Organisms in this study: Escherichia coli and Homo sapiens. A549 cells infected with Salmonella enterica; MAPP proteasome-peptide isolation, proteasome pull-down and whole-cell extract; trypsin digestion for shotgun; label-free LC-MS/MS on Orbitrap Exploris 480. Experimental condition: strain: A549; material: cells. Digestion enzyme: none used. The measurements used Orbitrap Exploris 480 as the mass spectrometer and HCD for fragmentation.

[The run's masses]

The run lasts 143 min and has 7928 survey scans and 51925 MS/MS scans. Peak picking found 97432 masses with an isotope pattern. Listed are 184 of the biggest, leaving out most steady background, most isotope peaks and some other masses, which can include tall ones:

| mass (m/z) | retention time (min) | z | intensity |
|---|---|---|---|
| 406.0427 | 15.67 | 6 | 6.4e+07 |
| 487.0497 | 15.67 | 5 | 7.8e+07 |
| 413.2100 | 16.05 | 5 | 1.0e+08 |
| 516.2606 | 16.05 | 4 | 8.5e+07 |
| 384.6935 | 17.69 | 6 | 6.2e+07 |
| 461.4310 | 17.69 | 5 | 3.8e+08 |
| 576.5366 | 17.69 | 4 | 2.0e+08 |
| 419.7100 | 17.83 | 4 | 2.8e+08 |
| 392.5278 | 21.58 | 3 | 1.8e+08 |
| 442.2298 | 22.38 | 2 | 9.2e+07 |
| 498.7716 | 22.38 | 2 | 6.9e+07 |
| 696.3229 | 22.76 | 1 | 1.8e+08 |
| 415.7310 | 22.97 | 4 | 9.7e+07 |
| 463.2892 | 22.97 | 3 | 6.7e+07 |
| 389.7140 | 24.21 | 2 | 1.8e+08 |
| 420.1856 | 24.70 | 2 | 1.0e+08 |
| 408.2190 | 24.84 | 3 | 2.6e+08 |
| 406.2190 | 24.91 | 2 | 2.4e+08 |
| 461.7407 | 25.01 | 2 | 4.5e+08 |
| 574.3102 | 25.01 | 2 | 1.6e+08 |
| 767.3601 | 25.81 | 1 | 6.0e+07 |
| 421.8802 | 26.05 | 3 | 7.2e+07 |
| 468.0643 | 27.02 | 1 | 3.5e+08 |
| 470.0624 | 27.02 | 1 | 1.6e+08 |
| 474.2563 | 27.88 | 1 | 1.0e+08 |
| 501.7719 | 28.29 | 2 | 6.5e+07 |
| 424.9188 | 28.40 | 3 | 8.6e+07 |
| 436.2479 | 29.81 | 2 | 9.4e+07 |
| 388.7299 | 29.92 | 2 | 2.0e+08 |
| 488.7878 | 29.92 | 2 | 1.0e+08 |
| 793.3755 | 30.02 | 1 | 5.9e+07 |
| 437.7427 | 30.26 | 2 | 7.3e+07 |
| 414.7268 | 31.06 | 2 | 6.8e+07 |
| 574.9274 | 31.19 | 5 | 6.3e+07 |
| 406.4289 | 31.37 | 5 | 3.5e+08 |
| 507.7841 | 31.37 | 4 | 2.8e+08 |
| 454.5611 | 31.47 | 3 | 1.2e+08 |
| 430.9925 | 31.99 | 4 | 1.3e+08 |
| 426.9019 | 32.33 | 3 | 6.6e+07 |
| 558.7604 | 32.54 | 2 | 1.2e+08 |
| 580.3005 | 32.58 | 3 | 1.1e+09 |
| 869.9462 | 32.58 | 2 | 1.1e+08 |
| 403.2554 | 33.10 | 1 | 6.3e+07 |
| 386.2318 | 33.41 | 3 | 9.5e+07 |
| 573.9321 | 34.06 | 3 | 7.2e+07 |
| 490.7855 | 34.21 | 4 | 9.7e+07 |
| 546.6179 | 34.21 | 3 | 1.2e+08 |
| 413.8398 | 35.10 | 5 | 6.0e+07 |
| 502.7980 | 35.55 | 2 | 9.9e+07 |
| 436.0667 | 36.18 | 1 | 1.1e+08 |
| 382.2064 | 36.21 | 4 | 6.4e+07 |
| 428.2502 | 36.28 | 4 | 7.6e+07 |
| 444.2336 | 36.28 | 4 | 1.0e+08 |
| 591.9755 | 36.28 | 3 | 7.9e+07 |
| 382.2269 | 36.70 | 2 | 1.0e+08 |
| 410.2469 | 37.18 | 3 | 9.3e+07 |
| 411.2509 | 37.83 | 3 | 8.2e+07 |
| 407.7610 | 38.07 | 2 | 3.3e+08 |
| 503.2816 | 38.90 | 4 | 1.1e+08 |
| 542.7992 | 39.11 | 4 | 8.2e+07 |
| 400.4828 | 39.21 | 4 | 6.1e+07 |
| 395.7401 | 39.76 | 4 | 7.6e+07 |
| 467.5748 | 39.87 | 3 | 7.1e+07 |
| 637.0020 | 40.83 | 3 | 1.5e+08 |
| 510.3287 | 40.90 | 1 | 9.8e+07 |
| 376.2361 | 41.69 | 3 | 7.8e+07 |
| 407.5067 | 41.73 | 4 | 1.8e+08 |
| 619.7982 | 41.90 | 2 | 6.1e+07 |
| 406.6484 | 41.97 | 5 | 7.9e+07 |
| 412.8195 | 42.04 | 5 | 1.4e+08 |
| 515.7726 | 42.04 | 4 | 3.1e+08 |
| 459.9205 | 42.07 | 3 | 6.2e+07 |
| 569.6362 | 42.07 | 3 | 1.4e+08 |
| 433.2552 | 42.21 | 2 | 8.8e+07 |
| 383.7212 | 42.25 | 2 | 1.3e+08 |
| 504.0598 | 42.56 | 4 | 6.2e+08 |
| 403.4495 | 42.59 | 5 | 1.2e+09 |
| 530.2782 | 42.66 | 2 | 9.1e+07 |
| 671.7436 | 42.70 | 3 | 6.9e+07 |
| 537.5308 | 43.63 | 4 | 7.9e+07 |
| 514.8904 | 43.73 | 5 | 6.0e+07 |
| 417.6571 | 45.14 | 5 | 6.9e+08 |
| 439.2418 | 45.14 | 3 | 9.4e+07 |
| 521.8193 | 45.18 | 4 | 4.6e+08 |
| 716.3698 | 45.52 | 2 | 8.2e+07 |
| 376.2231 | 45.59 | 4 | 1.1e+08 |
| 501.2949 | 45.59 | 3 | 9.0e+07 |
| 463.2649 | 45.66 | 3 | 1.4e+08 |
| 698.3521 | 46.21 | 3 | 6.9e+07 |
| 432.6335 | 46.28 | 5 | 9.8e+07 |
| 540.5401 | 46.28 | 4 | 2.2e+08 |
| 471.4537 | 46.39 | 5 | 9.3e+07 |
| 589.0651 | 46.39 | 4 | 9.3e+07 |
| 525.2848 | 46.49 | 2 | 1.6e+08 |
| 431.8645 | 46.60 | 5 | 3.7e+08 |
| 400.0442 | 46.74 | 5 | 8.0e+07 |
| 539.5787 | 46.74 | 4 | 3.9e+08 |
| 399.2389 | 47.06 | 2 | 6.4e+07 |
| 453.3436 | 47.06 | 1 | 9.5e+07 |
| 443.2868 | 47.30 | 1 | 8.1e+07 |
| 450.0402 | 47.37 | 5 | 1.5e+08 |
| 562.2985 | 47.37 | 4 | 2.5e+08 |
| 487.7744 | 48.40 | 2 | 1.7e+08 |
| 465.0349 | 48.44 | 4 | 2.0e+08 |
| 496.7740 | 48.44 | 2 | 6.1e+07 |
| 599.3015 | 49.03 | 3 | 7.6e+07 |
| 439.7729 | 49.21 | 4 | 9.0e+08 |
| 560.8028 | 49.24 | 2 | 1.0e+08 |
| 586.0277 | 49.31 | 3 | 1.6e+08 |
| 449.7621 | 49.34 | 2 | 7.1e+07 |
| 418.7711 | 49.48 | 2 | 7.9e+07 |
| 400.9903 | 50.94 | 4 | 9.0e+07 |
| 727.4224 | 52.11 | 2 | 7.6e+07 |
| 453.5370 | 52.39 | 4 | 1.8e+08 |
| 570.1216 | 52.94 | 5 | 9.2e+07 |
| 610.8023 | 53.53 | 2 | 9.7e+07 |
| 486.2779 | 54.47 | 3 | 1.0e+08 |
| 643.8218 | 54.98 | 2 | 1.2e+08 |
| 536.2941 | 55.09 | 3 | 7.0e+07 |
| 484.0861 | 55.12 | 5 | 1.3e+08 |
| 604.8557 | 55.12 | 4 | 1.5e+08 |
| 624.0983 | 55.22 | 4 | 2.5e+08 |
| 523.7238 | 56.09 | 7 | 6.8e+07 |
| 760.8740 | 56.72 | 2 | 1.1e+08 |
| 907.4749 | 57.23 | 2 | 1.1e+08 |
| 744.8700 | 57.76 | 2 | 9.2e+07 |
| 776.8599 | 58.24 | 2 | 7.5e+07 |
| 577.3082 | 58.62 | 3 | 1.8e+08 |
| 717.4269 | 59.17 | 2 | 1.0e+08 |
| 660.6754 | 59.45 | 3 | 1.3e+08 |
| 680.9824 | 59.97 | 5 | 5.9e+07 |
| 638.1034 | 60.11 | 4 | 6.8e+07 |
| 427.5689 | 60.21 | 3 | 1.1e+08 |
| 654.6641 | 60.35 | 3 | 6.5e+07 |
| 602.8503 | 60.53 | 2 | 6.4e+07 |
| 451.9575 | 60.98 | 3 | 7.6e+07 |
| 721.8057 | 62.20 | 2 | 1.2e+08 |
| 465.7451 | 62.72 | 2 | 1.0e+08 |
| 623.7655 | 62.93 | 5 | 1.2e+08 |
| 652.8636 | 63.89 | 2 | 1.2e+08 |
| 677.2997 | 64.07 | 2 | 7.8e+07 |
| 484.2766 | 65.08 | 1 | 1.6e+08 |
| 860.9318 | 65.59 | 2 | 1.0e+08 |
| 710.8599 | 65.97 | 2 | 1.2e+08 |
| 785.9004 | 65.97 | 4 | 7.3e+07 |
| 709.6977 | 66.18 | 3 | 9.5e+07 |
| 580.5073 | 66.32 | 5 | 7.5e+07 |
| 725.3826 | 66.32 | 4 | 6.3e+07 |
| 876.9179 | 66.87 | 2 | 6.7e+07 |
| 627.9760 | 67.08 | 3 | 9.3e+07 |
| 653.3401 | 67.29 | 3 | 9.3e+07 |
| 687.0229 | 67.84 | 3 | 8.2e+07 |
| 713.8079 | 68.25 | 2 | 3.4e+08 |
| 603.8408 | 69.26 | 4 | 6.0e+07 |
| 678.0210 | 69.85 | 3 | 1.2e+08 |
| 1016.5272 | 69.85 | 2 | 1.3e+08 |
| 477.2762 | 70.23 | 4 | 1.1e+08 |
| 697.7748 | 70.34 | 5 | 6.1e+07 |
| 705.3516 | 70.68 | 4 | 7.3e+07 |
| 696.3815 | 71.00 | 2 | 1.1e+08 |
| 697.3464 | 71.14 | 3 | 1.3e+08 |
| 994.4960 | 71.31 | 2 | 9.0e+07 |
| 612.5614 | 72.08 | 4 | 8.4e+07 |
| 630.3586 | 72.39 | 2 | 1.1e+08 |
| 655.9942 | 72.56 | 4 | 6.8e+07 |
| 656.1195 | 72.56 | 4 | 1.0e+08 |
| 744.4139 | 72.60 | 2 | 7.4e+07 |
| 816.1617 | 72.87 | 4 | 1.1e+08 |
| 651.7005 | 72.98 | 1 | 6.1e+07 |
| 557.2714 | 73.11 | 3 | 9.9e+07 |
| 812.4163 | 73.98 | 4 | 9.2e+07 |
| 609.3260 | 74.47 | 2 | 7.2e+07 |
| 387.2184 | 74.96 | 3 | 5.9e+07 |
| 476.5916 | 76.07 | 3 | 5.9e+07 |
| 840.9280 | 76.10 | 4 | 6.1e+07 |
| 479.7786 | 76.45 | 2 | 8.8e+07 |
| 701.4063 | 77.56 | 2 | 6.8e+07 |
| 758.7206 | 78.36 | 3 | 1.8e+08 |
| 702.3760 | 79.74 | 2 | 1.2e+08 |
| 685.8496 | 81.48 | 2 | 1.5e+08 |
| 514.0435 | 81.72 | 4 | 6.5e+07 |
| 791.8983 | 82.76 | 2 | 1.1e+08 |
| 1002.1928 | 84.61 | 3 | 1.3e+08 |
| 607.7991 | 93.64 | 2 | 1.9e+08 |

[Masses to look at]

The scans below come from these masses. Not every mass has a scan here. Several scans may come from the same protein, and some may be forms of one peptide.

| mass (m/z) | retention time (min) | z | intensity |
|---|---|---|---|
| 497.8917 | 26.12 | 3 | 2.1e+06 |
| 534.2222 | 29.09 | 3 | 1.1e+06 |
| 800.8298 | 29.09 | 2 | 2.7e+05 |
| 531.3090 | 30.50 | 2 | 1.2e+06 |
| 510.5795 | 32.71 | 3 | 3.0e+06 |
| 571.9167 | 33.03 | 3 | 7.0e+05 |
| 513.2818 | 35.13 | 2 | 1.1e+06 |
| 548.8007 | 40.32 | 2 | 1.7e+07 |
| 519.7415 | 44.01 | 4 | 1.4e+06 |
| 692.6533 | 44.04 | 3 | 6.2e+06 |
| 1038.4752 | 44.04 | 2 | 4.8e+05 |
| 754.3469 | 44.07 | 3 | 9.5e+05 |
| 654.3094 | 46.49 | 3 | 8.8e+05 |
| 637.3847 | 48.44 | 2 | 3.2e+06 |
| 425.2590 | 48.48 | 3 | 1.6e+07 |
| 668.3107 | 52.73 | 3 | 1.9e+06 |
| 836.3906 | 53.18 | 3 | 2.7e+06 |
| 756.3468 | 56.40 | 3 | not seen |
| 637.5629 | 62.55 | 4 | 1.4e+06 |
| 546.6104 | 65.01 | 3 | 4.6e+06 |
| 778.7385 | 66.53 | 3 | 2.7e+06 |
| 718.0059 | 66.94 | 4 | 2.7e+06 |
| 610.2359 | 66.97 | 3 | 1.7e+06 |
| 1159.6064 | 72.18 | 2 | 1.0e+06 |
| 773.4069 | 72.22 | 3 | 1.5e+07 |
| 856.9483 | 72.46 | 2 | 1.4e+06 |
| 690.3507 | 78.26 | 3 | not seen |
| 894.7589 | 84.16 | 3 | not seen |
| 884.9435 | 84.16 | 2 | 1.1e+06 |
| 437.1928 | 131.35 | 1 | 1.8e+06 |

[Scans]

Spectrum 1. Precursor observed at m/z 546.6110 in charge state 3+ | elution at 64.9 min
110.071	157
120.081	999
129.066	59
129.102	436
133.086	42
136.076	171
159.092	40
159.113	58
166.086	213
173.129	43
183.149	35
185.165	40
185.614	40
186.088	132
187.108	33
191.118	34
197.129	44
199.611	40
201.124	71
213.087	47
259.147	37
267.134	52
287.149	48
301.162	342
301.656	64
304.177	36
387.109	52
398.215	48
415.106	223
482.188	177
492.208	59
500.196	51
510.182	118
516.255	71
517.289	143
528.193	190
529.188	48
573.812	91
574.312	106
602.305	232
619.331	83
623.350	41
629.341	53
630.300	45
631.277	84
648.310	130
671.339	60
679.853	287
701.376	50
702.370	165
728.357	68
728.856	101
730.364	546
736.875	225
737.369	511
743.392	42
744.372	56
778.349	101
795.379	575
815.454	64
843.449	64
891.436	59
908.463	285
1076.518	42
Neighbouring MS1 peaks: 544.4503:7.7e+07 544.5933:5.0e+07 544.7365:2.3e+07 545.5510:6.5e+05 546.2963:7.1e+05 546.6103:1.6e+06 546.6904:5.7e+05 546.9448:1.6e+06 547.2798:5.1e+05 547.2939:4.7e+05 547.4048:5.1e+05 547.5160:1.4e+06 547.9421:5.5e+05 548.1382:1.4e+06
Assignment: RSGPFGQIFRPDNF [50%] or RSGPFGQLFRPDNF [50%]
Ions assigned for the leading candidate: 166.086 -> y1+; 492.208 -> y4+; 648.310 -> y5+; 795.379 -> y6+; 908.463 -> y7+; 301.162 -> b3+; 398.215 -> b4+; 199.611 -> b4++; 602.305 -> b6+; 301.656 -> b6++; 730.364 -> b7+; 843.449 -> b8+; 573.812 -> b10++; 679.853 -> b12++; 736.875 -> b13++; 630.300 -> y5-H2O+; 778.349 -> y6-NH3+; 891.436 -> y7-NH3+; 1076.518 -> y9-NH3+; 671.339 -> b12-NH3++; 728.357 -> b13-NH3++; 574.312 -> a6+; 702.370 -> a7+; 815.454 -> a8+; 186.088 -> int GQ; 213.087 -> int PD; 304.177 -> int FR; 516.255 -> int FRPD; 120.081 -> immonium F; 728.856 -> b13-NH3++ M+1

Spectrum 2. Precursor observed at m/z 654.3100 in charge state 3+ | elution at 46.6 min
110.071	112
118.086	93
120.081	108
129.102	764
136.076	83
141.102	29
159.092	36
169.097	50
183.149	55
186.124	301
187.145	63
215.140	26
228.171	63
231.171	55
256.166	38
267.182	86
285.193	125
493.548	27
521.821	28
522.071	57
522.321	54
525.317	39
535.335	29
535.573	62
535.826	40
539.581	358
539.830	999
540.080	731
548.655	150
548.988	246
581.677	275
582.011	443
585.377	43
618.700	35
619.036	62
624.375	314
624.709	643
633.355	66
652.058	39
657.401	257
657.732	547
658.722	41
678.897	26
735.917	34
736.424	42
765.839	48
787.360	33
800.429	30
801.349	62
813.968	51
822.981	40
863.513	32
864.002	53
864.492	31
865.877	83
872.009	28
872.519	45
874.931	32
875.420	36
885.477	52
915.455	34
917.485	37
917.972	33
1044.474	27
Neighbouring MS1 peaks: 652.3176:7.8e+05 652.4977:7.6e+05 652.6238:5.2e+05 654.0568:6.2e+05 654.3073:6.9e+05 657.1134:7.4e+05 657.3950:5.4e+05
Assignment: SGAGNNWAKGHYTEGAELV [60%]
Ions assigned: 118.086 -> y1+; 231.171 -> y2+; 765.839 -> b15++; 801.349 -> b16++; 865.877 -> b17++; 110.071 -> immonium H; 136.076 -> immonium Y; 159.092 -> immonium W

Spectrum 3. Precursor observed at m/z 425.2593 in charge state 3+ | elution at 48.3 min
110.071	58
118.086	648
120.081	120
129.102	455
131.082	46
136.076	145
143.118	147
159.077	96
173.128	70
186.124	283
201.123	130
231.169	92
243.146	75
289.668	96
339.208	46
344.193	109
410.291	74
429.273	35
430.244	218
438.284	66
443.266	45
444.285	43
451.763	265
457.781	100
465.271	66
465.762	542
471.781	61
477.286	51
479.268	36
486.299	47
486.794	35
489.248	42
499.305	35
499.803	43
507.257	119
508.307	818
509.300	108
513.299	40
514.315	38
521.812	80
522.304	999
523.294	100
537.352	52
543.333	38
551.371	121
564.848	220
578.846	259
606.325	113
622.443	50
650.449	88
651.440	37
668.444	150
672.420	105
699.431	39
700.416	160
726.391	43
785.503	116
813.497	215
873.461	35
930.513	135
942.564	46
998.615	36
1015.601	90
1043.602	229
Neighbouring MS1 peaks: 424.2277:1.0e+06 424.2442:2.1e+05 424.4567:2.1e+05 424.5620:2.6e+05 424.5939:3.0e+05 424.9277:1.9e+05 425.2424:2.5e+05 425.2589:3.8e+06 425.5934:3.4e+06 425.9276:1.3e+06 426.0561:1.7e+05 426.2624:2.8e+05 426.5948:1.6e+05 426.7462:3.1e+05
Assignment: TGGKYVPRAILV [99%]
Ions assigned: 118.086 -> y1+; 231.169 -> y2+; 668.444 -> y6+; 159.077 -> b2+; 344.193 -> b4+; 507.257 -> b5+; 606.325 -> b6+; 430.244 -> b8++; 930.513 -> b9+; 465.762 -> b9++; 1043.602 -> b10+; 522.304 -> b10++; 578.846 -> b11++; 489.248 -> b5-H2O+; 513.299 -> b10-H2O++; 131.082 -> a2+; 1015.601 -> a10+; 186.124 -> int GK; 243.146 -> int GGK; 438.284 -> int PRAI; 136.076 -> immonium Y

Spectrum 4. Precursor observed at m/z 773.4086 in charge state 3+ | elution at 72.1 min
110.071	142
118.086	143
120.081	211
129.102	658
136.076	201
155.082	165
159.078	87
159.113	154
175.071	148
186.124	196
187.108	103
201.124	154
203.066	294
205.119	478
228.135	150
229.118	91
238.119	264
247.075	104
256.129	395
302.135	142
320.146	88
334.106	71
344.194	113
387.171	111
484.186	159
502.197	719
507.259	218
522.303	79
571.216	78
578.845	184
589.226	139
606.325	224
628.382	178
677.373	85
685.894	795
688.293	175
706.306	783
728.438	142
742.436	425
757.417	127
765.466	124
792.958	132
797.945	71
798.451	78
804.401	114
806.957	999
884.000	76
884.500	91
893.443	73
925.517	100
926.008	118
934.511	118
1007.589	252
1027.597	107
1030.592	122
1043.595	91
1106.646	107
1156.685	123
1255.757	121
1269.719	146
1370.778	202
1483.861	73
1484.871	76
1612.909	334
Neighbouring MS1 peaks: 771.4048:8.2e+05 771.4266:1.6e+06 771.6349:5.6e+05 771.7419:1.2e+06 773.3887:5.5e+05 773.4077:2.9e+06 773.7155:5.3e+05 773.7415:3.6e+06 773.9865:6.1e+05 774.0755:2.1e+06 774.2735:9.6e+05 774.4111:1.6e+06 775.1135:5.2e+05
Relative to scan 3, this peptide measures about 1044.45 Da heavier. Recurring here: that scan's b2+, b4+, b5+, b6+, b10+, b10++, b11++ and y1+.
Assignment: TGGKYVPRAILVDLEPGTMDSV [99%]
Ions assigned: 118.086 -> y1+; 205.119 -> y2+; 320.146 -> y3+; 706.306 -> y7+; 159.078 -> b2+; 344.194 -> b4+; 507.259 -> b5+; 606.325 -> b6+; 1043.595 -> b10+; 522.303 -> b10++; 1156.685 -> b11+; 578.845 -> b11++; 1255.757 -> b12+; 628.382 -> b12++; 1370.778 -> b13+; 685.894 -> b13++; 1483.861 -> b14+; 742.436 -> b14++; 1612.909 -> b15+; 806.957 -> b15++; 884.000 -> b17++; 934.511 -> b18++; 187.108 -> y2-H2O+; 302.135 -> y3-H2O+; 688.293 -> y7-H2O+; 677.373 -> b13-NH3++; 797.945 -> b15-H2O++; 798.451 -> b15-NH3++; 925.517 -> b18-H2O++; 926.008 -> b18-NH3++; 155.082 -> int PG; 175.071 -> int DS-CO; 186.124 -> int GK; 201.124 -> int DL-CO; 203.066 -> int DS; 229.118 -> int DL; 238.119 -> int PGT-H2O; 247.075 -> int MD; 256.129 -> int PGT; 334.106 -> int MDS; 387.171 -> int PGTM; 502.197 -> int PGTMD; 589.226 -> int PGTMDS; 136.076 -> immonium Y; 884.500 -> b17++ M+1; 1484.871 -> b14+ M+1

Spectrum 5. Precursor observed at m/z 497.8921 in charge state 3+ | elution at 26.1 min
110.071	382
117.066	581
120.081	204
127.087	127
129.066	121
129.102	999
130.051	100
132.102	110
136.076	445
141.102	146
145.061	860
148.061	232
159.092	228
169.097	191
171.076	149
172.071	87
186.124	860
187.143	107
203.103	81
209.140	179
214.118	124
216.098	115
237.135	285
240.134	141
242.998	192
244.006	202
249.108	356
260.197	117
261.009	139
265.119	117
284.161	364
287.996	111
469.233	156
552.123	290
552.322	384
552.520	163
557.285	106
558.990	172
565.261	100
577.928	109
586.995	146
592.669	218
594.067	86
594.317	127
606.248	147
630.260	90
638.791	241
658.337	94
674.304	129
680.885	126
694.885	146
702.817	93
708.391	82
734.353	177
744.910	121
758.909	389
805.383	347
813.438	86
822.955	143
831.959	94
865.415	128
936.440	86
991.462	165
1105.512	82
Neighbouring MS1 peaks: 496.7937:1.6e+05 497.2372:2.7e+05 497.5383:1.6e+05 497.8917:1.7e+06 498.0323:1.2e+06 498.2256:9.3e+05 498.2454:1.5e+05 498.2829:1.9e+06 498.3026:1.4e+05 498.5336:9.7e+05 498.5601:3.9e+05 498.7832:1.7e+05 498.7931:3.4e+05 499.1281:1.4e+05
Assignment: SGAGNNWAKGHYTE [99%]
Ions assigned: 148.061 -> y1+; 249.108 -> y2+; 606.248 -> y5+; 734.353 -> y6+; 805.383 -> y7+; 991.462 -> y8+; 1105.512 -> y9+; 638.791 -> y11++; 674.304 -> y12++; 702.817 -> y13++; 145.061 -> b2+; 216.098 -> b3+; 130.051 -> y1-H2O+; 117.066 -> a2+; 110.071 -> immonium H; 136.076 -> immonium Y; 159.092 -> immonium W

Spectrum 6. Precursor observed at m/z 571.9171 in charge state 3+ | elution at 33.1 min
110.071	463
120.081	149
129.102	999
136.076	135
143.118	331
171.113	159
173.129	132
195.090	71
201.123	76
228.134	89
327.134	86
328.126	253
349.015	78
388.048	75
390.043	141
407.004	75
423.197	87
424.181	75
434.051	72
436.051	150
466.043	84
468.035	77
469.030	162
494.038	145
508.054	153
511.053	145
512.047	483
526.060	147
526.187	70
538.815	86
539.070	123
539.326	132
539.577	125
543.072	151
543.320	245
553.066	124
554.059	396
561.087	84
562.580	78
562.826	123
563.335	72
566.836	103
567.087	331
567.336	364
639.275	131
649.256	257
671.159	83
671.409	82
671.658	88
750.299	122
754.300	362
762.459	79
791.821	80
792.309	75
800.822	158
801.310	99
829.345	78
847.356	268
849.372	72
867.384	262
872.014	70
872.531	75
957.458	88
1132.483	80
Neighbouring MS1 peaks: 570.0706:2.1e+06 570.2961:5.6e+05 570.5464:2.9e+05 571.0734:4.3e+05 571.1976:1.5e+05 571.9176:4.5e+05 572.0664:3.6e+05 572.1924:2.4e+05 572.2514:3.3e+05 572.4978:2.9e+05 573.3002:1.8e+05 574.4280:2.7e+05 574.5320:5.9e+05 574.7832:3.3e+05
Assignment: ISDEHGIDPTGTYHGD [95%]
Ions assigned: 328.126 -> y3+; 649.256 -> y6+; 750.299 -> y7+; 847.356 -> y8+; 424.181 -> y8++; 1132.483 -> y11+; 800.822 -> y15++; 201.123 -> b2+; 639.275 -> b6+; 867.384 -> b8+; 829.345 -> y8-H2O+; 791.821 -> y15-H2O++; 849.372 -> b8-H2O+; 173.129 -> a2+; 423.197 -> int HGID; 110.071 -> immonium H; 136.076 -> immonium Y

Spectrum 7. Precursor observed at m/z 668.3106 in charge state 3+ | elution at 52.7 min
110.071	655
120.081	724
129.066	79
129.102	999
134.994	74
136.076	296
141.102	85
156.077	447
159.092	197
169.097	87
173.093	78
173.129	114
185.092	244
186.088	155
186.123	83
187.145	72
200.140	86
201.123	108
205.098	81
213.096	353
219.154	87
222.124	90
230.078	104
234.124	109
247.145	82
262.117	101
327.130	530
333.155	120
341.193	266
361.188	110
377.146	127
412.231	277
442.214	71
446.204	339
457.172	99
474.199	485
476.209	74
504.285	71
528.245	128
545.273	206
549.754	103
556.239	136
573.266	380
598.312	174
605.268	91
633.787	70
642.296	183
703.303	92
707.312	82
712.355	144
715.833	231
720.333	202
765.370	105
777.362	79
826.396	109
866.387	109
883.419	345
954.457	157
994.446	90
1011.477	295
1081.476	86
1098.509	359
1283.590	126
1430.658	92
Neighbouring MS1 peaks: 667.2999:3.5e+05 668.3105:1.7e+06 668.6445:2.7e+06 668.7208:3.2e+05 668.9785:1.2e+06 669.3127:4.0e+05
Assignment: PDNFVFGQSGAGNNWAKGH [99%]
Ions assigned: 156.077 -> y1+; 213.096 -> y2+; 341.193 -> y3+; 412.231 -> y4+; 598.312 -> y5+; 712.355 -> y6+; 826.396 -> y7+; 883.419 -> y8+; 442.214 -> y8++; 954.457 -> y9+; 1011.477 -> y10+; 1098.509 -> y11+; 549.754 -> y11++; 1283.590 -> y13+; 642.296 -> y13++; 1430.658 -> y14+; 715.833 -> y14++; 765.370 -> y15++; 327.130 -> b3+; 474.199 -> b4+; 573.266 -> b5+; 720.333 -> b6+; 777.362 -> b7+; 866.387 -> y8-NH3+; 994.446 -> y10-NH3+; 1081.476 -> y11-NH3+; 605.268 -> y12-NH3++; 633.787 -> y13-NH3++; 457.172 -> b4-NH3+; 556.239 -> b5-NH3+; 703.303 -> b6-NH3+; 185.092 -> a2+; 446.204 -> a4+; 545.273 -> a5+; 129.066 -> int GA; 186.088 -> int GQ; 186.123 -> int KG; 200.140 -> int AK; 205.098 -> int FG; 230.078 -> int DN; 234.124 -> int NF-CO; 247.145 -> int FV; 262.117 -> int NF; 333.155 -> int FGQ; 361.188 -> int NFV; 377.146 -> int DNF; 110.071 -> immonium H; 120.081 -> immonium F; 159.092 -> immonium W

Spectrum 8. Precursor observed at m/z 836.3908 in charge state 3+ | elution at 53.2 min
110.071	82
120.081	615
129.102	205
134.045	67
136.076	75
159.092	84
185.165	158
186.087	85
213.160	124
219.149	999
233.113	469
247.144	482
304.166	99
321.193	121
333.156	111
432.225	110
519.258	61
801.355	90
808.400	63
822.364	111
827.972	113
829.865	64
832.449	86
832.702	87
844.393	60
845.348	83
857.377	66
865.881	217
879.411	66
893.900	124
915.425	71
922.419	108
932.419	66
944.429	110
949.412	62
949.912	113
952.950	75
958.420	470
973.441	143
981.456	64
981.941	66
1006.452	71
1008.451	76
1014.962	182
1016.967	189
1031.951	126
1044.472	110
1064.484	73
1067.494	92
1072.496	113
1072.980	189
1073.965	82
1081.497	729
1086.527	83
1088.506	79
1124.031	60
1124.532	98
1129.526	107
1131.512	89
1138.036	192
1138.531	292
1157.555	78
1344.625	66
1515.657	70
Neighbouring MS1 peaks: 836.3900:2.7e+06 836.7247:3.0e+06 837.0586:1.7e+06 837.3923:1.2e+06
Assignment: VFGQSGAGNNWAKGHYTEGAELVD [90%]
Ions assigned: 134.045 -> y1+; 233.113 -> y2+; 247.144 -> b2+; 304.166 -> b3+; 432.225 -> b4+; 519.258 -> b5+; 932.419 -> b10+; 981.456 -> b19++; 1016.967 -> b20++; 1081.497 -> b21++; 1138.036 -> b22++; 893.900 -> y16-NH3++; 922.419 -> y17-NH3++; 801.355 -> b9-NH3+; 879.411 -> b17-H2O++; 944.429 -> b18-NH3++; 1008.451 -> b20-NH3++; 1072.496 -> b21-H2O++; 1072.980 -> b21-NH3++; 1129.526 -> b22-NH3++; 219.149 -> a2+; 185.165 -> int LV-CO; 186.087 -> int GQ; 213.160 -> int LV; 333.156 -> int FGQ; 110.071 -> immonium H; 120.081 -> immonium F; 136.076 -> immonium Y; 159.092 -> immonium W; 1138.531 -> b22++ M+1

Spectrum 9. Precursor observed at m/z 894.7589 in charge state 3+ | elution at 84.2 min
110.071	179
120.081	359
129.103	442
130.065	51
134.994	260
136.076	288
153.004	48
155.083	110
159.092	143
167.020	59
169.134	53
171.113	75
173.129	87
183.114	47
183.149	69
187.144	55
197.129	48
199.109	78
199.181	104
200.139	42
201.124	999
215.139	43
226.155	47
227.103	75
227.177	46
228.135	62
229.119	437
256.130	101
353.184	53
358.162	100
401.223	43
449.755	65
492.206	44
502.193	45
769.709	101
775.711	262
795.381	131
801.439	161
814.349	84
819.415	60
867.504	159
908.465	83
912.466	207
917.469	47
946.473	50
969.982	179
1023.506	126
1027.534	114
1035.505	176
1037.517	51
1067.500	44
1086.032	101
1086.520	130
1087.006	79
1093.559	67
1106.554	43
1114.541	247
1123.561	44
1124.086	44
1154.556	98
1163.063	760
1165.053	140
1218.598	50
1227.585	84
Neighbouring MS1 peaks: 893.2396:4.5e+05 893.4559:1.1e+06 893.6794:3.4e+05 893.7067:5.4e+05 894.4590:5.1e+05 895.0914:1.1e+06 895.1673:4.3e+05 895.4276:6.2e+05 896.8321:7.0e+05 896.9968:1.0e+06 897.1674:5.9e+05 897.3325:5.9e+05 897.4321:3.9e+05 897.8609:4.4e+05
Assignment: DLEPGTMDSVRSGPFGQIFRPDNF [50%] or DLEPGTMDSVRSGPFGQLFRPDNF [50%]
Ions assigned for the leading candidate: 492.206 -> y4+; 795.381 -> y6+; 908.465 -> y7+; 1093.559 -> y9+; 819.415 -> y14++; 912.466 -> y16++; 969.982 -> y17++; 1035.505 -> y18++; 1086.032 -> y19++; 1114.541 -> y20++; 1163.063 -> y21++; 775.711 -> y21+++; 1227.585 -> y22++; 229.119 -> b2+; 358.162 -> b3+; 1154.556 -> y21-NH3++; 201.124 -> a2+; 155.083 -> int PG; 199.109 -> int EP-CO; 227.103 -> int EP; 256.130 -> int PGT; 120.081 -> immonium F

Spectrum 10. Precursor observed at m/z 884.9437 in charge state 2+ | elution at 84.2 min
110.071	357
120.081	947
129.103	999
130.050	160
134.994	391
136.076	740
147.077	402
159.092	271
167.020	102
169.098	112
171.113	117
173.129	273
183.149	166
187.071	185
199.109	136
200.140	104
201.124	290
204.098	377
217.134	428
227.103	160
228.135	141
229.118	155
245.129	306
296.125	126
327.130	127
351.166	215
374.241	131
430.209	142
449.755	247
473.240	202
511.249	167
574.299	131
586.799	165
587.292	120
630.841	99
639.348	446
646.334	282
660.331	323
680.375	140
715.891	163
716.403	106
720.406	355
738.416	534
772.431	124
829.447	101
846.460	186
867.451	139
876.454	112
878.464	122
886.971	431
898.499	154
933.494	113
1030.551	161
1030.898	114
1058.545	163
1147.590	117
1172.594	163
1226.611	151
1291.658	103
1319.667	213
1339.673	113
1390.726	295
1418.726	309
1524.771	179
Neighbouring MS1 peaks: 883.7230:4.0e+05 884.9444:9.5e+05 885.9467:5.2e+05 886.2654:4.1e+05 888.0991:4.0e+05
Assignment: PFGQIFRPDNFVFGQ [99%]
Ions assigned: 147.077 -> y1+; 204.098 -> y2+; 351.166 -> y3+; 1226.611 -> y10+; 1339.673 -> y11+; 1524.771 -> y13+; 245.129 -> b2+; 430.209 -> b4+; 846.460 -> b7+; 1058.545 -> b9+; 1172.594 -> b10+; 586.799 -> b10++; 1319.667 -> b11+; 660.331 -> b11++; 1418.726 -> b12+; 130.050 -> y1-NH3+; 187.071 -> y2-NH3+; 829.447 -> b7-NH3+; 217.134 -> a2+; 1030.551 -> a9+; 1291.658 -> a11+; 1390.726 -> a12+; 327.130 -> int PDN; 120.081 -> immonium F

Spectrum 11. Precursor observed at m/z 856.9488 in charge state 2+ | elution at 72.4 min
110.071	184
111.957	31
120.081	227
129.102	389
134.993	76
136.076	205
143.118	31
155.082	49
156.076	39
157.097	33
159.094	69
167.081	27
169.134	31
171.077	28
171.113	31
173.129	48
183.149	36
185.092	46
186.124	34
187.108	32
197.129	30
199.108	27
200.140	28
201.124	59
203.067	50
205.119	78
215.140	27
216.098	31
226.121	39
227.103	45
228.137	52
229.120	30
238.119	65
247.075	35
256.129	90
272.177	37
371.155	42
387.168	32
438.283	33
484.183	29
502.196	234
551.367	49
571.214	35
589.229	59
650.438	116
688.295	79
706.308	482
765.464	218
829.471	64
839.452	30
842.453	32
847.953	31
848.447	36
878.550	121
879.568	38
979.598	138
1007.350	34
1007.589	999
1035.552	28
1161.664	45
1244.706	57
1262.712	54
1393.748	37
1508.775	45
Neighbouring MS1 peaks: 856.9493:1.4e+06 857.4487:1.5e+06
Relative to scan 4, the neutral mass is about 605.32 Da lighter. Recurring here: that scan's y2+ and y7+. Moved by the same mass: that scan's b10+ to 438.283 (b4+ here), b11+ to 551.367 (b5+ here), b12+ to 650.438 (b6+ here), b13+ to 765.464 (b7+ here), b14+ to 878.550 (b8+ here).
Assignment: PRAILVDLEPGTMDSV [99%]
Ions assigned: 205.119 -> y2+; 706.308 -> y7+; 438.283 -> b4+; 551.367 -> b5+; 650.438 -> b6+; 765.464 -> b7+; 878.550 -> b8+; 1007.589 -> b9+; 1161.664 -> b11+; 1262.712 -> b12+; 1393.748 -> b13+; 1508.775 -> b14+; 187.108 -> y2-H2O+; 688.295 -> y7-H2O+; 1244.706 -> b12-H2O+; 979.598 -> a9+; 847.953 -> prec-H2O++; 155.082 -> int PG; 199.108 -> int EP-CO; 201.124 -> int DL-CO; 203.067 -> int DS; 227.103 -> int EP; 229.120 -> int DL; 238.119 -> int PGT-H2O; 247.075 -> int MD; 256.129 -> int PGT; 387.168 -> int PGTM; 502.196 -> int PGTMD; 589.229 -> int PGTMDS

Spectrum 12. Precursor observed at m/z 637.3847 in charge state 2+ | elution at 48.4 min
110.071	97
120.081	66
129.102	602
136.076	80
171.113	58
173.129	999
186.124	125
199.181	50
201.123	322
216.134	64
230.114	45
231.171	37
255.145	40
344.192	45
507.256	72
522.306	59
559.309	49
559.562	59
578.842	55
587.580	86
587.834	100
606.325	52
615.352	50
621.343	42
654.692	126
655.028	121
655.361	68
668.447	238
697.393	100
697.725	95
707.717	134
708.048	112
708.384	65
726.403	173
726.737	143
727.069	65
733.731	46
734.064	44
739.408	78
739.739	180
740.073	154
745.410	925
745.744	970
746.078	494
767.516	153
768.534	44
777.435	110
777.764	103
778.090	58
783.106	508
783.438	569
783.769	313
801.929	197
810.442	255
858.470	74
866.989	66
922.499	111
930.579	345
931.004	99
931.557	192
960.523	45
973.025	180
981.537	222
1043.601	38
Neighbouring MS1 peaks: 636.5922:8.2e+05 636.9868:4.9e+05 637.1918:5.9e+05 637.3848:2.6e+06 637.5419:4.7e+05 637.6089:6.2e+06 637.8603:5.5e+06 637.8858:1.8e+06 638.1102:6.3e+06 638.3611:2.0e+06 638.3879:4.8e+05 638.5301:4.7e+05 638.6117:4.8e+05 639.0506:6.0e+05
Same neutral mass as scan 3, at another charge and at about the same time. Recurring here: scan 3's b4+, b5+, b6+, b10+, b10++, b11++, y2+ and y6+.
Assignment: TGGKYVPRAILV [90%]
Ions assigned: 231.171 -> y2+; 668.447 -> y6+; 767.516 -> y7+; 930.579 -> y8+; 344.192 -> b4+; 507.256 -> b5+; 606.325 -> b6+; 1043.601 -> b10+; 522.306 -> b10++; 578.842 -> b11++; 136.076 -> immonium Y

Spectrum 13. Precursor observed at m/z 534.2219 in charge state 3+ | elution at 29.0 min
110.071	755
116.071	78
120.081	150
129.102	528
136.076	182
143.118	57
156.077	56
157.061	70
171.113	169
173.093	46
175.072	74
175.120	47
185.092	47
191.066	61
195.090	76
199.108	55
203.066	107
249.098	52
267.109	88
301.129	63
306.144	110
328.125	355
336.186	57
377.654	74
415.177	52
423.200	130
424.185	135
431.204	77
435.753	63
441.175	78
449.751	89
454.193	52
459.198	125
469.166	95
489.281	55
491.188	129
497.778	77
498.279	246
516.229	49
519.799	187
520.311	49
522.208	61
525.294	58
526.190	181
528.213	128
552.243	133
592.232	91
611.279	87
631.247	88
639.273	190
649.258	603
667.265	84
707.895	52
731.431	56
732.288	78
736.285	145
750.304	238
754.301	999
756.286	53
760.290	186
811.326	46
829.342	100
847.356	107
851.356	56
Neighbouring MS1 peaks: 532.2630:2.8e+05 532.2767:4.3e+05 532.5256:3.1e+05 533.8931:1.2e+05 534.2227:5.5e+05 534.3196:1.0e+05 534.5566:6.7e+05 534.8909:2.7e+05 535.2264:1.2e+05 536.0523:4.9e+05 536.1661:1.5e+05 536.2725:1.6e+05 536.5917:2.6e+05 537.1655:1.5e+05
Relative to scan 6, the neutral mass is about 113.09 Da lighter. Recurring here: that scan's y3+, y6+, y7+, y8+ and y8++. Moved by the same mass: that scan's b6+ to 526.190 (b5+ here), b8+ to 754.301 (b7+ here).
Assignment: SDEHGIDPTGTYHGD [99%]
Ions assigned: 191.066 -> y2+; 328.125 -> y3+; 491.188 -> y4+; 592.232 -> y5+; 649.258 -> y6+; 750.304 -> y7+; 847.356 -> y8+; 424.185 -> y8++; 203.066 -> b2+; 469.166 -> b4+; 526.190 -> b5+; 639.273 -> b6+; 754.301 -> b7+; 377.654 -> b7++; 851.356 -> b8+; 631.247 -> y6-H2O+; 732.288 -> y7-H2O+; 829.342 -> y8-H2O+; 415.177 -> y8-H2O++; 736.285 -> b7-H2O+; 175.072 -> a2+; 441.175 -> a4+; 611.279 -> a6+; 528.213 -> prec-H2O+++; 143.118 -> int GI-CO; 171.113 -> int GI; 199.108 -> int PT; 249.098 -> int EH-H2O; 267.109 -> int EH; 301.129 -> int YH; 423.200 -> int HGID; 459.198 -> int GTYH; 110.071 -> immonium H; 136.076 -> immonium Y

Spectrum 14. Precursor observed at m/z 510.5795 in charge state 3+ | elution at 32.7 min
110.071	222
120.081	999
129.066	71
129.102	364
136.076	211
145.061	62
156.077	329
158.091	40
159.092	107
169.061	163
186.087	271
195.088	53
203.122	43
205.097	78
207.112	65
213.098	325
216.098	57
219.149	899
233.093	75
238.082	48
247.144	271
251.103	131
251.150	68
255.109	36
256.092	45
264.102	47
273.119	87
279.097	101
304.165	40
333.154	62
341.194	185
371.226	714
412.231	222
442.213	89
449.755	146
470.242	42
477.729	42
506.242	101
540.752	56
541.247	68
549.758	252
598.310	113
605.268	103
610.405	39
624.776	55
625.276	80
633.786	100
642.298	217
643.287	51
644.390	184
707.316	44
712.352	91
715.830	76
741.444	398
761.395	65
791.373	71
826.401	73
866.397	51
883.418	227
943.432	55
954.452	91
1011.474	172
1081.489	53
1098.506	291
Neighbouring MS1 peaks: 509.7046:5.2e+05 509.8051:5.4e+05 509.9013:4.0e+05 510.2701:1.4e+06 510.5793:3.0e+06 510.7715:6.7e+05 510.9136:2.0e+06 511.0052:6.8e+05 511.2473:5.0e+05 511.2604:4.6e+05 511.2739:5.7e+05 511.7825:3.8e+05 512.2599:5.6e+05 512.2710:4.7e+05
Against scan 7, this peptide measures about 473.19 Da lighter. Shared peaks include that scan's y8+, y8++, y9+, y10+, y11+, y11++, y13++ and y14++. Shifted by that mass: that scan's b6+ to 247.144 (b2+ here), b7+ to 304.165 (b3+ here).
Assignment: VFGQSGAGNNWAKGH [99%]
Ions assigned: 156.077 -> y1+; 213.098 -> y2+; 341.194 -> y3+; 412.231 -> y4+; 598.310 -> y5+; 712.352 -> y6+; 826.401 -> y7+; 883.418 -> y8+; 442.213 -> y8++; 954.452 -> y9+; 477.729 -> y9++; 1011.474 -> y10+; 506.242 -> y10++; 1098.506 -> y11+; 549.758 -> y11++; 642.298 -> y13++; 715.830 -> y14++; 247.144 -> b2+; 304.165 -> b3+; 195.088 -> y2-H2O+; 866.397 -> y8-NH3+; 1081.489 -> y11-NH3+; 540.752 -> y11-H2O++; 541.247 -> y11-NH3++; 633.786 -> y13-NH3++; 707.316 -> y14-NH3++; 219.149 -> a2+; 129.066 -> int GA; 145.061 -> int SG; 158.091 -> int GQ-CO; 186.087 -> int GQ; 205.097 -> int FG; 216.098 -> int QS; 255.109 -> int GQS-H2O; 273.119 -> int GQS; 333.154 -> int FGQ; 110.071 -> immonium H; 120.081 -> immonium F; 159.092 -> immonium W

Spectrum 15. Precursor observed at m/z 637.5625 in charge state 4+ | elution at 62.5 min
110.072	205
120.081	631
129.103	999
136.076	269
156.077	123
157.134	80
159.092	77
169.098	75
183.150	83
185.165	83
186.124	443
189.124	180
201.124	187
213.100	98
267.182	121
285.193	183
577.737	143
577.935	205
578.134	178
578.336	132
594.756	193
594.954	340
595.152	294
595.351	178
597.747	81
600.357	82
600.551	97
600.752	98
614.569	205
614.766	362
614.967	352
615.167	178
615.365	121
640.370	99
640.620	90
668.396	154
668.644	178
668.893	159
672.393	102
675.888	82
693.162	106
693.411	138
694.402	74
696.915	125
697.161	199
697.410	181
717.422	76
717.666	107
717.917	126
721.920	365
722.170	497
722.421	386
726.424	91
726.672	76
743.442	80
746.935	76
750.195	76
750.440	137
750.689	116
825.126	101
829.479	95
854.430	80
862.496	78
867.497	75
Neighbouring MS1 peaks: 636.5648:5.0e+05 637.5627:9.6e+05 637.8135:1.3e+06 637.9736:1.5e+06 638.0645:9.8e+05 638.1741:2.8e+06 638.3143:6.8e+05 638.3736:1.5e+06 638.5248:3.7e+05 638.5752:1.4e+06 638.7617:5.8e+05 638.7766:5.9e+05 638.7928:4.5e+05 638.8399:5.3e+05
Assignment: QIFRPDNFVFGQSGAGNNWAKGH [60%]
Ions assigned: 156.077 -> y1+; 213.100 -> y2+; 854.430 -> b7-NH3+; 110.072 -> immonium H; 120.081 -> immonium F; 159.092 -> immonium W

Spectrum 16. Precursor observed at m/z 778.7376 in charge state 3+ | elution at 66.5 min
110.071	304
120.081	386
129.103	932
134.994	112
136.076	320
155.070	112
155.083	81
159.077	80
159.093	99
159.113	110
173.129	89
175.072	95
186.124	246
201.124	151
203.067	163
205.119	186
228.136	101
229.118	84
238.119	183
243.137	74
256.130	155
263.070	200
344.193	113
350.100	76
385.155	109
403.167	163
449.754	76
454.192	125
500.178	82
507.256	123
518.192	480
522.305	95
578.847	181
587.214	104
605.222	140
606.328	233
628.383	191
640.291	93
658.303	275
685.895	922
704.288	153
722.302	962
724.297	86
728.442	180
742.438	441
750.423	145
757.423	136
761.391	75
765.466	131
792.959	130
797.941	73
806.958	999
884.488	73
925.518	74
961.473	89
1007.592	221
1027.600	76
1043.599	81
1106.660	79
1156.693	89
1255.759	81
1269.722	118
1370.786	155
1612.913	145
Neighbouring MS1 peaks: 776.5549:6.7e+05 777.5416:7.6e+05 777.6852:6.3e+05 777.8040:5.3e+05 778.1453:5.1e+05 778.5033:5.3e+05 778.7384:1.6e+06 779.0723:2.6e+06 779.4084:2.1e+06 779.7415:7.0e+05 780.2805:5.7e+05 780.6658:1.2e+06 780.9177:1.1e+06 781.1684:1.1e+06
Relative to scan 4, this peptide measures about 15.99 Da heavier. Shared peaks include that scan's b12+, b12++, b13+, b13++, b14++, b15+, b15++ and y2+. Moved by the same mass: scan 4's y7+ to 722.302.
Assignment: TGGKYVPRAILVDLEPGTM[+15.9949]DSV [98%]
Ions assigned: 205.119 -> y2+; 722.302 -> y7+; 159.077 -> b2+; 344.193 -> b4+; 507.256 -> b5+; 606.328 -> b6+; 1043.599 -> b10+; 522.305 -> b10++; 1156.693 -> b11+; 578.847 -> b11++; 1255.759 -> b12+; 628.383 -> b12++; 1370.786 -> b13+; 685.895 -> b13++; 742.438 -> b14++; 1612.913 -> b15+; 806.958 -> b15++; 658.303 -> y7-CH4SO+; 704.288 -> y7-H2O+; 925.518 -> b18-H2O++; 155.083 -> int PG; 175.072 -> int DS-CO; 186.124 -> int GK; 201.124 -> int DL-CO; 203.067 -> int DS; 229.118 -> int DL; 238.119 -> int PGT-H2O; 243.137 -> int LE; 256.130 -> int PGT; 263.070 -> int M[+15.9949]D; 350.100 -> int M[+15.9949]DS; 403.167 -> int PGTM[+15.9949]; 518.192 -> int PGTM[+15.9949]D; 605.222 -> int PGTM[+15.9949]DS; 136.076 -> immonium Y

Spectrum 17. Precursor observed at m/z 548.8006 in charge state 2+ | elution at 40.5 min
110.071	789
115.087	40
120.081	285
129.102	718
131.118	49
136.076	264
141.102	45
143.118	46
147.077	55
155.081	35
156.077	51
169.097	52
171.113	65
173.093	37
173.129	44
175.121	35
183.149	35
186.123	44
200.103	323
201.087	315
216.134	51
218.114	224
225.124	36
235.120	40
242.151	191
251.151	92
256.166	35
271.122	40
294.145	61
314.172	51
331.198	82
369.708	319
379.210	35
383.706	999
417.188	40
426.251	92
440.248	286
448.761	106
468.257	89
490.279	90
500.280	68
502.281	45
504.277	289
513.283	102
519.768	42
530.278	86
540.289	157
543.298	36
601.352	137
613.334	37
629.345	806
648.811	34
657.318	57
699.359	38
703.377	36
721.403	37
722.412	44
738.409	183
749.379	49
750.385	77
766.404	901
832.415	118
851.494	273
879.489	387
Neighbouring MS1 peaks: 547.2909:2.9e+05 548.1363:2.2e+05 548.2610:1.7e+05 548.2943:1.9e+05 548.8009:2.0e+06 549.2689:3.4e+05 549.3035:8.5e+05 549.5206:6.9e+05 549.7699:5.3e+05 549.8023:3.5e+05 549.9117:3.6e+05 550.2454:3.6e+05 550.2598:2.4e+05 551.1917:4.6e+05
Assignment: MREIVHIQA [50%] or MREIVHLQA [50%]
Ions assigned for the leading candidate: 218.114 -> y2+; 331.198 -> y3+; 468.257 -> y4+; 417.188 -> b3+; 530.278 -> b4+; 629.345 -> b5+; 766.404 -> b6+; 383.706 -> b6++; 879.489 -> b7+; 440.248 -> b7++; 504.277 -> b8++; 200.103 -> y2-H2O+; 201.087 -> y2-NH3+; 314.172 -> y3-NH3+; 271.122 -> b2-NH3+; 749.379 -> b6-NH3+; 502.281 -> a4+; 601.352 -> a5+; 738.409 -> a6+; 851.494 -> a7+; 540.289 -> prec-NH3++; 242.151 -> int IQ; 251.151 -> int HI; 379.210 -> int HIQ; 110.071 -> immonium H

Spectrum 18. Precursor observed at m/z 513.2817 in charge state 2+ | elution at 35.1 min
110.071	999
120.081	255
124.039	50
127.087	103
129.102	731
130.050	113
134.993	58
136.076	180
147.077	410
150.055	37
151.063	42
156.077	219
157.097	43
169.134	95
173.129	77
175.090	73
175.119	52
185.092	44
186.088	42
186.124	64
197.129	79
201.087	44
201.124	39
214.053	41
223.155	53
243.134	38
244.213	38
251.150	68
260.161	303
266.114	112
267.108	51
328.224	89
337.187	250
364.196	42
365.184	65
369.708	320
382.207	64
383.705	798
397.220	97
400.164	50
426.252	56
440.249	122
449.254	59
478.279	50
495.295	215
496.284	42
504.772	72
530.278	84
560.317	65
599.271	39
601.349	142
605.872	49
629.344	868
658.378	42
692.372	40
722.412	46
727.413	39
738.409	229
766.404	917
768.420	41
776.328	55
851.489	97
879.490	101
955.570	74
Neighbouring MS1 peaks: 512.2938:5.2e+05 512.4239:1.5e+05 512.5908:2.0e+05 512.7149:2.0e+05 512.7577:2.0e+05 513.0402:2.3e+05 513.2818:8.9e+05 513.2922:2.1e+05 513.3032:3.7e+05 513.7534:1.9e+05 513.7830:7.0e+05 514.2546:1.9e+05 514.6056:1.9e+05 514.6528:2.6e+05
Assignment: MREIVHIQ [50%] or MREIVHLQ [50%]
Ions assigned for the leading candidate: 147.077 -> y1+; 260.161 -> y2+; 397.220 -> y3+; 496.284 -> y4+; 738.409 -> y6+; 369.708 -> y6++; 530.278 -> b4+; 629.344 -> b5+; 766.404 -> b6+; 383.705 -> b6++; 879.490 -> b7+; 440.249 -> b7++; 130.050 -> y1-NH3+; 243.134 -> y2-NH3+; 478.279 -> y4-H2O+; 400.164 -> b3-NH3+; 601.349 -> a5+; 851.489 -> a7+; 504.772 -> prec-NH3++; 223.155 -> int HI-CO; 251.150 -> int HI; 110.071 -> immonium H

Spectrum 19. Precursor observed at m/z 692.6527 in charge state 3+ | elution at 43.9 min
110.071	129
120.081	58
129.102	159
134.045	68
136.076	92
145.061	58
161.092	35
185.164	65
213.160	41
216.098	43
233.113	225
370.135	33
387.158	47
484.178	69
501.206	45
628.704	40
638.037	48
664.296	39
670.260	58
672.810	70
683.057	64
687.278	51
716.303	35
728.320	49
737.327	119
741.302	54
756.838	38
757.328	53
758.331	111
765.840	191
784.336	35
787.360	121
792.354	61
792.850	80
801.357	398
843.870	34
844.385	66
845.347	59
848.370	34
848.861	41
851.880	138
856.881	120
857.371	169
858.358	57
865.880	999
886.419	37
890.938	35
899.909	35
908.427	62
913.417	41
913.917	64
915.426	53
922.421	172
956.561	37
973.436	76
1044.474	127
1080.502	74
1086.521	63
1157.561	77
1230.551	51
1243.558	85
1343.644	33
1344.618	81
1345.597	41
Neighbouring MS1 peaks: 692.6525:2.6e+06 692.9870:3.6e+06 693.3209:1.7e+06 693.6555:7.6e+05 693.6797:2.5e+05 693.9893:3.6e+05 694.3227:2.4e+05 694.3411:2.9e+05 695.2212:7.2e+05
Compared with scan 8, the neutral mass is about 431.21 Da lighter. Recurring here: scan 8's y1+ and y2+. Shifted by that mass, divided by the ion's charge: scan 8's b10+ to 501.206 (b6+ here), b19++ to 765.840 (b15++ here), b20++ to 801.357 (b16++ here), b21++ to 865.880 (b17++ here), b22++ to 922.421 (b18++ here).
Assignment: SGAGNNWAKGHYTEGAELVD [99%]
Ions assigned: 134.045 -> y1+; 233.113 -> y2+; 145.061 -> b2+; 216.098 -> b3+; 387.158 -> b5+; 501.206 -> b6+; 687.278 -> b7+; 886.419 -> b9+; 1080.502 -> b11+; 1243.558 -> b12+; 1344.618 -> b13+; 672.810 -> b13++; 737.327 -> b14++; 765.840 -> b15++; 801.357 -> b16++; 865.880 -> b17++; 922.421 -> b18++; 370.135 -> b5-NH3+; 484.178 -> b6-NH3+; 670.260 -> b7-NH3+; 741.302 -> b8-NH3+; 664.296 -> b13-NH3++; 728.320 -> b14-H2O++; 756.838 -> b15-H2O++; 757.328 -> b15-NH3++; 792.354 -> b16-H2O++; 792.850 -> b16-NH3++; 856.881 -> b17-H2O++; 857.371 -> b17-NH3++; 913.417 -> b18-H2O++; 913.917 -> b18-NH3++; 185.164 -> int LV-CO; 213.160 -> int LV; 110.071 -> immonium H; 136.076 -> immonium Y

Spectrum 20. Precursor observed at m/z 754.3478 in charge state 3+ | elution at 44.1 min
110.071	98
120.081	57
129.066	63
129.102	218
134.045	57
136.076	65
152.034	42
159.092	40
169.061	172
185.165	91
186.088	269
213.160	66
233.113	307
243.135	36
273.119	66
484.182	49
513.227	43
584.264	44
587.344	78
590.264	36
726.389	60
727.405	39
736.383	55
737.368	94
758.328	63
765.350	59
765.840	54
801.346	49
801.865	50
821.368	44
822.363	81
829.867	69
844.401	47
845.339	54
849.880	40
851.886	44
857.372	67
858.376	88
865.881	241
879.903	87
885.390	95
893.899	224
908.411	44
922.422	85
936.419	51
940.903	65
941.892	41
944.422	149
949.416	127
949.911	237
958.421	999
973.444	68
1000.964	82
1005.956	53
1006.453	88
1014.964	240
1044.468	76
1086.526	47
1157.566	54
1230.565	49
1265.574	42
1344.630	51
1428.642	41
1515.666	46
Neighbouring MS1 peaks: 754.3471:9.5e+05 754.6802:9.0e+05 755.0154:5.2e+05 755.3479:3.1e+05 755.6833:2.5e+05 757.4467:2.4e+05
Relative to scan 19, this peptide measures about 185.09 Da heavier. Recurring here: that scan's y1+ and y2+. Shifted by that mass, divided by the ion's charge: scan 19's b11+ to 1265.574 (b13+ here), b12+ to 1428.642 (b14+ here), b13++ to 765.350 (b15++ here), b14++ to 829.867 (b16++ here), b15++ to 858.376 (b17++ here).
Assignment: GQSGAGNNWAKGHYTEGAELVD [99%]
Ions assigned: 134.045 -> y1+; 233.113 -> y2+; 186.088 -> b2+; 273.119 -> b3+; 1265.574 -> b13+; 1428.642 -> b14+; 765.350 -> b15++; 829.867 -> b16++; 858.376 -> b17++; 893.899 -> b18++; 958.421 -> b19++; 1014.964 -> b20++; 922.422 -> y17-NH3++; 169.061 -> b2-NH3+; 885.390 -> b18-NH3++; 949.416 -> b19-H2O++; 949.911 -> b19-NH3++; 1005.956 -> b20-H2O++; 1006.453 -> b20-NH3++; 129.066 -> int GA; 185.165 -> int LV-CO; 213.160 -> int LV; 243.135 -> int EL; 110.071 -> immonium H; 136.076 -> immonium Y; 159.092 -> immonium W

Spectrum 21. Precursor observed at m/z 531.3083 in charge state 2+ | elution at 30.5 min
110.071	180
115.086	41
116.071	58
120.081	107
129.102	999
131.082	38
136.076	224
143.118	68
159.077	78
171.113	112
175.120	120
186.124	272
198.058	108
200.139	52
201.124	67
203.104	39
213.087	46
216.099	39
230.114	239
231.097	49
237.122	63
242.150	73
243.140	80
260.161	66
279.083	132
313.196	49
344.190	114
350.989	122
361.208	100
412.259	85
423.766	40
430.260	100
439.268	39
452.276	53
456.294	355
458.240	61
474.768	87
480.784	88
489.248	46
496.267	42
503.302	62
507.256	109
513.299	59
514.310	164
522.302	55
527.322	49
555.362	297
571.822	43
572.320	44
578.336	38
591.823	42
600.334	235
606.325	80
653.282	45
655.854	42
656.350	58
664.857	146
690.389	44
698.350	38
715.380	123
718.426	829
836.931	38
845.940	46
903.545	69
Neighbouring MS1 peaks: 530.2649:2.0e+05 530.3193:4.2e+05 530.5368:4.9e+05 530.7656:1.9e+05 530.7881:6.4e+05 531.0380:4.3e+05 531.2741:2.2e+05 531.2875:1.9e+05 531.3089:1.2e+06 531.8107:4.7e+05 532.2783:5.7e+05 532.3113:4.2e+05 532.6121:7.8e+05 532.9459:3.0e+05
Against scan 12, the neutral mass is about 212.15 Da lighter. Recurring here: that scan's b4+, b5+ and b6+. Shifted by that mass: scan 12's y6+ to 456.294 (y4+ here), y7+ to 555.362 (y5+ here), y8+ to 718.426 (y6+ here).
Assignment: TGGKYVPRAI [99%]
Ions assigned: 456.294 -> y4+; 555.362 -> y5+; 718.426 -> y6+; 423.766 -> y7++; 903.545 -> y8+; 452.276 -> y8++; 480.784 -> y9++; 159.077 -> b2+; 216.099 -> b3+; 344.190 -> b4+; 507.256 -> b5+; 606.325 -> b6+; 439.268 -> y4-NH3+; 489.248 -> b5-H2O+; 131.082 -> a2+; 522.302 -> prec-H2O++; 136.076 -> immonium Y

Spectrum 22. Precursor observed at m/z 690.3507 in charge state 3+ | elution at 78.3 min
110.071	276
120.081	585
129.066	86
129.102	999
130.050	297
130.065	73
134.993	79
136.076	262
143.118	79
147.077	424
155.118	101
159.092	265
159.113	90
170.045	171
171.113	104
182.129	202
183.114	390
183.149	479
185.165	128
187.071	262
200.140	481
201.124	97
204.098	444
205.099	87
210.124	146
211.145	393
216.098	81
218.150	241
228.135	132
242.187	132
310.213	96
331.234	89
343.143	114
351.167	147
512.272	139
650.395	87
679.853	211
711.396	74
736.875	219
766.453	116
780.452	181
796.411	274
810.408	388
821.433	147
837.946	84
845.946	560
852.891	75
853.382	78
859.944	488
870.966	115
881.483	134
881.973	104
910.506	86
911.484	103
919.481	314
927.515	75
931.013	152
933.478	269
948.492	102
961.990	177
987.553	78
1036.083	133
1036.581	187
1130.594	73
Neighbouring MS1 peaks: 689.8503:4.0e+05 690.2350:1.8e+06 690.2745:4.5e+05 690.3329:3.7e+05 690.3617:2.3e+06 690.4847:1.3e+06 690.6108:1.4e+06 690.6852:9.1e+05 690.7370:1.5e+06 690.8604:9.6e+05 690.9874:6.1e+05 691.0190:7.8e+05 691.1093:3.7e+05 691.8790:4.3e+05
Relative to scan 10, the neutral mass is about 300.16 Da heavier. Recurring here: scan 10's y1+, y2+ and y3+. Shifted by that mass, divided by the ion's charge: that scan's b10++ to 736.875 (b13++ here), b11++ to 810.408 (b14++ here).
Assignment: RSGPFGQIFRPDNFVFGQ [90%]
Ions assigned: 147.077 -> y1+; 204.098 -> y2+; 351.167 -> y3+; 679.853 -> b12++; 736.875 -> b13++; 810.408 -> b14++; 859.944 -> b15++; 933.478 -> b16++; 961.990 -> b17++; 129.066 -> y1-H2O+; 130.050 -> y1-NH3+; 187.071 -> y2-NH3+; 120.081 -> immonium F; 205.099 -> y2+ M+1

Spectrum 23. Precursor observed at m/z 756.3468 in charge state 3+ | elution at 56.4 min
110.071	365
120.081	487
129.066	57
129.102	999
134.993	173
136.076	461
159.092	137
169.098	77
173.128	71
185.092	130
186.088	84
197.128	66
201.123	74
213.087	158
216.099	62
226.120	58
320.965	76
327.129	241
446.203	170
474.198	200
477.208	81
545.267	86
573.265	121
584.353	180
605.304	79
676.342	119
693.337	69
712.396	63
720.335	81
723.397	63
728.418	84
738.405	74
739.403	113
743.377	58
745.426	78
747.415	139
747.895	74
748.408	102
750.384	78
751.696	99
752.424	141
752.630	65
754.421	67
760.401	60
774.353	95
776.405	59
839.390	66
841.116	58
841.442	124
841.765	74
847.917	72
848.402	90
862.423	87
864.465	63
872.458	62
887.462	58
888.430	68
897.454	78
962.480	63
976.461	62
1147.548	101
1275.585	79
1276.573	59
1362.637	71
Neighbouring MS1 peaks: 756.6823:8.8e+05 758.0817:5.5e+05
Relative to scan 7, the neutral mass is about 264.11 Da heavier. The peaks in common include scan 7's b3+, b4+, b5+ and b6+. Shifted by that mass: scan 7's y2+ to 477.208 (y4+ here), y3+ to 605.304 (y5+ here), y4+ to 676.342 (y6+ here), y5+ to 862.423 (y7+ here), y6+ to 976.461 (y8+ here).
Assignment: PDNFVFGQSGAGNNWAKGHYT [99%]
Ions assigned: 477.208 -> y4+; 605.304 -> y5+; 676.342 -> y6+; 862.423 -> y7+; 976.461 -> y8+; 1275.585 -> y12+; 774.353 -> y15++; 213.087 -> b2+; 327.129 -> b3+; 474.198 -> b4+; 573.265 -> b5+; 720.335 -> b6+; 185.092 -> a2+; 446.203 -> a4+; 129.066 -> int GA; 186.088 -> int GQ; 216.099 -> int QS; 110.071 -> immonium H; 120.081 -> immonium F; 136.076 -> immonium Y; 159.092 -> immonium W

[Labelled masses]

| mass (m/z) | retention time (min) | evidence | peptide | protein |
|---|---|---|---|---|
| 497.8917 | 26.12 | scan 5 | SGAGNNWAKGHYTE | TUBB (or a close relative) |
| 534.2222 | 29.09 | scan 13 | SDEHGIDPTGTYHGD | TUBB (or a close relative) |
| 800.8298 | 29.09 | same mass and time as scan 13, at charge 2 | SDEHGIDPTGTYHGD | TUBB (or a close relative) |
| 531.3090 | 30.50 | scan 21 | TGGKYVPRAI | TUBB |
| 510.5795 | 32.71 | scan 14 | VFGQSGAGNNWAKGH | TUBB (or a close relative) |
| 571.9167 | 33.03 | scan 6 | ISDEHGIDPTGTYHGD | TUBB (or a close relative) |
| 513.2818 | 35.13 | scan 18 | MREIVHIQ (I or L uncertain) | TUBB (or a close relative) |
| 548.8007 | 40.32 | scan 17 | MREIVHIQA (I or L uncertain) | TUBB (or a close relative) |
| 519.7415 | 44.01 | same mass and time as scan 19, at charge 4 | SGAGNNWAKGHYTEGAELVD | TUBB (or a close relative) |
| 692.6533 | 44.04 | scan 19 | SGAGNNWAKGHYTEGAELVD | TUBB (or a close relative) |
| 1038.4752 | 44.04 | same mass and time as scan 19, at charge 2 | SGAGNNWAKGHYTEGAELVD | TUBB (or a close relative) |
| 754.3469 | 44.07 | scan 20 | GQSGAGNNWAKGHYTEGAELVD | TUBB (or a close relative) |
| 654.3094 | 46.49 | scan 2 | SGAGNNWAKGHYTEGAELV (uncertain) | TUBB (or a close relative), if the peptide is right |
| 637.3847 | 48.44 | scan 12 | TGGKYVPRAILV | TUBB |
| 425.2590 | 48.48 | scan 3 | TGGKYVPRAILV | TUBB |
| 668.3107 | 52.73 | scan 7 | PDNFVFGQSGAGNNWAKGH | TUBB (or a close relative) |
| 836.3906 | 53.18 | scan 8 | VFGQSGAGNNWAKGHYTEGAELVD | TUBB (or a close relative) |
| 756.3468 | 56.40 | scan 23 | PDNFVFGQSGAGNNWAKGHYT | TUBB (or a close relative) |
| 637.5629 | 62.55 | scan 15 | QIFRPDNFVFGQSGAGNNWAKGH (uncertain) | TUBB (or a close relative), if the peptide is right |
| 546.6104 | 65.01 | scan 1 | RSGPFGQIFRPDNF (I or L uncertain) | TUBB (or a close relative) |
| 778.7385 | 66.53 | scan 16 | TGGKYVPRAILVDLEPGTM[+15.9949]DSV | TUBB |
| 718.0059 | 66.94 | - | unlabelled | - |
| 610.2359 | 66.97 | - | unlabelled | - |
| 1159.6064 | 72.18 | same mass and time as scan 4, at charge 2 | TGGKYVPRAILVDLEPGTMDSV | TUBB |
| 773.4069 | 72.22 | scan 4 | TGGKYVPRAILVDLEPGTMDSV | TUBB |
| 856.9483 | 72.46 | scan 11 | PRAILVDLEPGTMDSV | TUBB (or a close relative) |
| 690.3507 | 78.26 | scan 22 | RSGPFGQIFRPDNFVFGQ | TUBB (or a close relative) |
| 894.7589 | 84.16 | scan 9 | DLEPGTMDSVRSGPFGQIFRPDNF (I or L uncertain) | TUBB (or a close relative) |
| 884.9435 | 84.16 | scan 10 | PFGQIFRPDNFVFGQ | TUBB (or a close relative) |
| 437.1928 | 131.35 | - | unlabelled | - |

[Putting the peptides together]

- Scans 1, 3, 4, 5, 6, 7, 8, 9, 10, 11, 12, 13, 14, 16, 17, 18, 19, 20, 21, 22 and 23: 19 peptides of Tubulin beta chain (TUBB, P07437). These scans cover residues 1-9, 24-39 and 55-114 of its 444 residues. 16 of the peptides could also come from a close relative. Scans 2 and 15 may belong here too.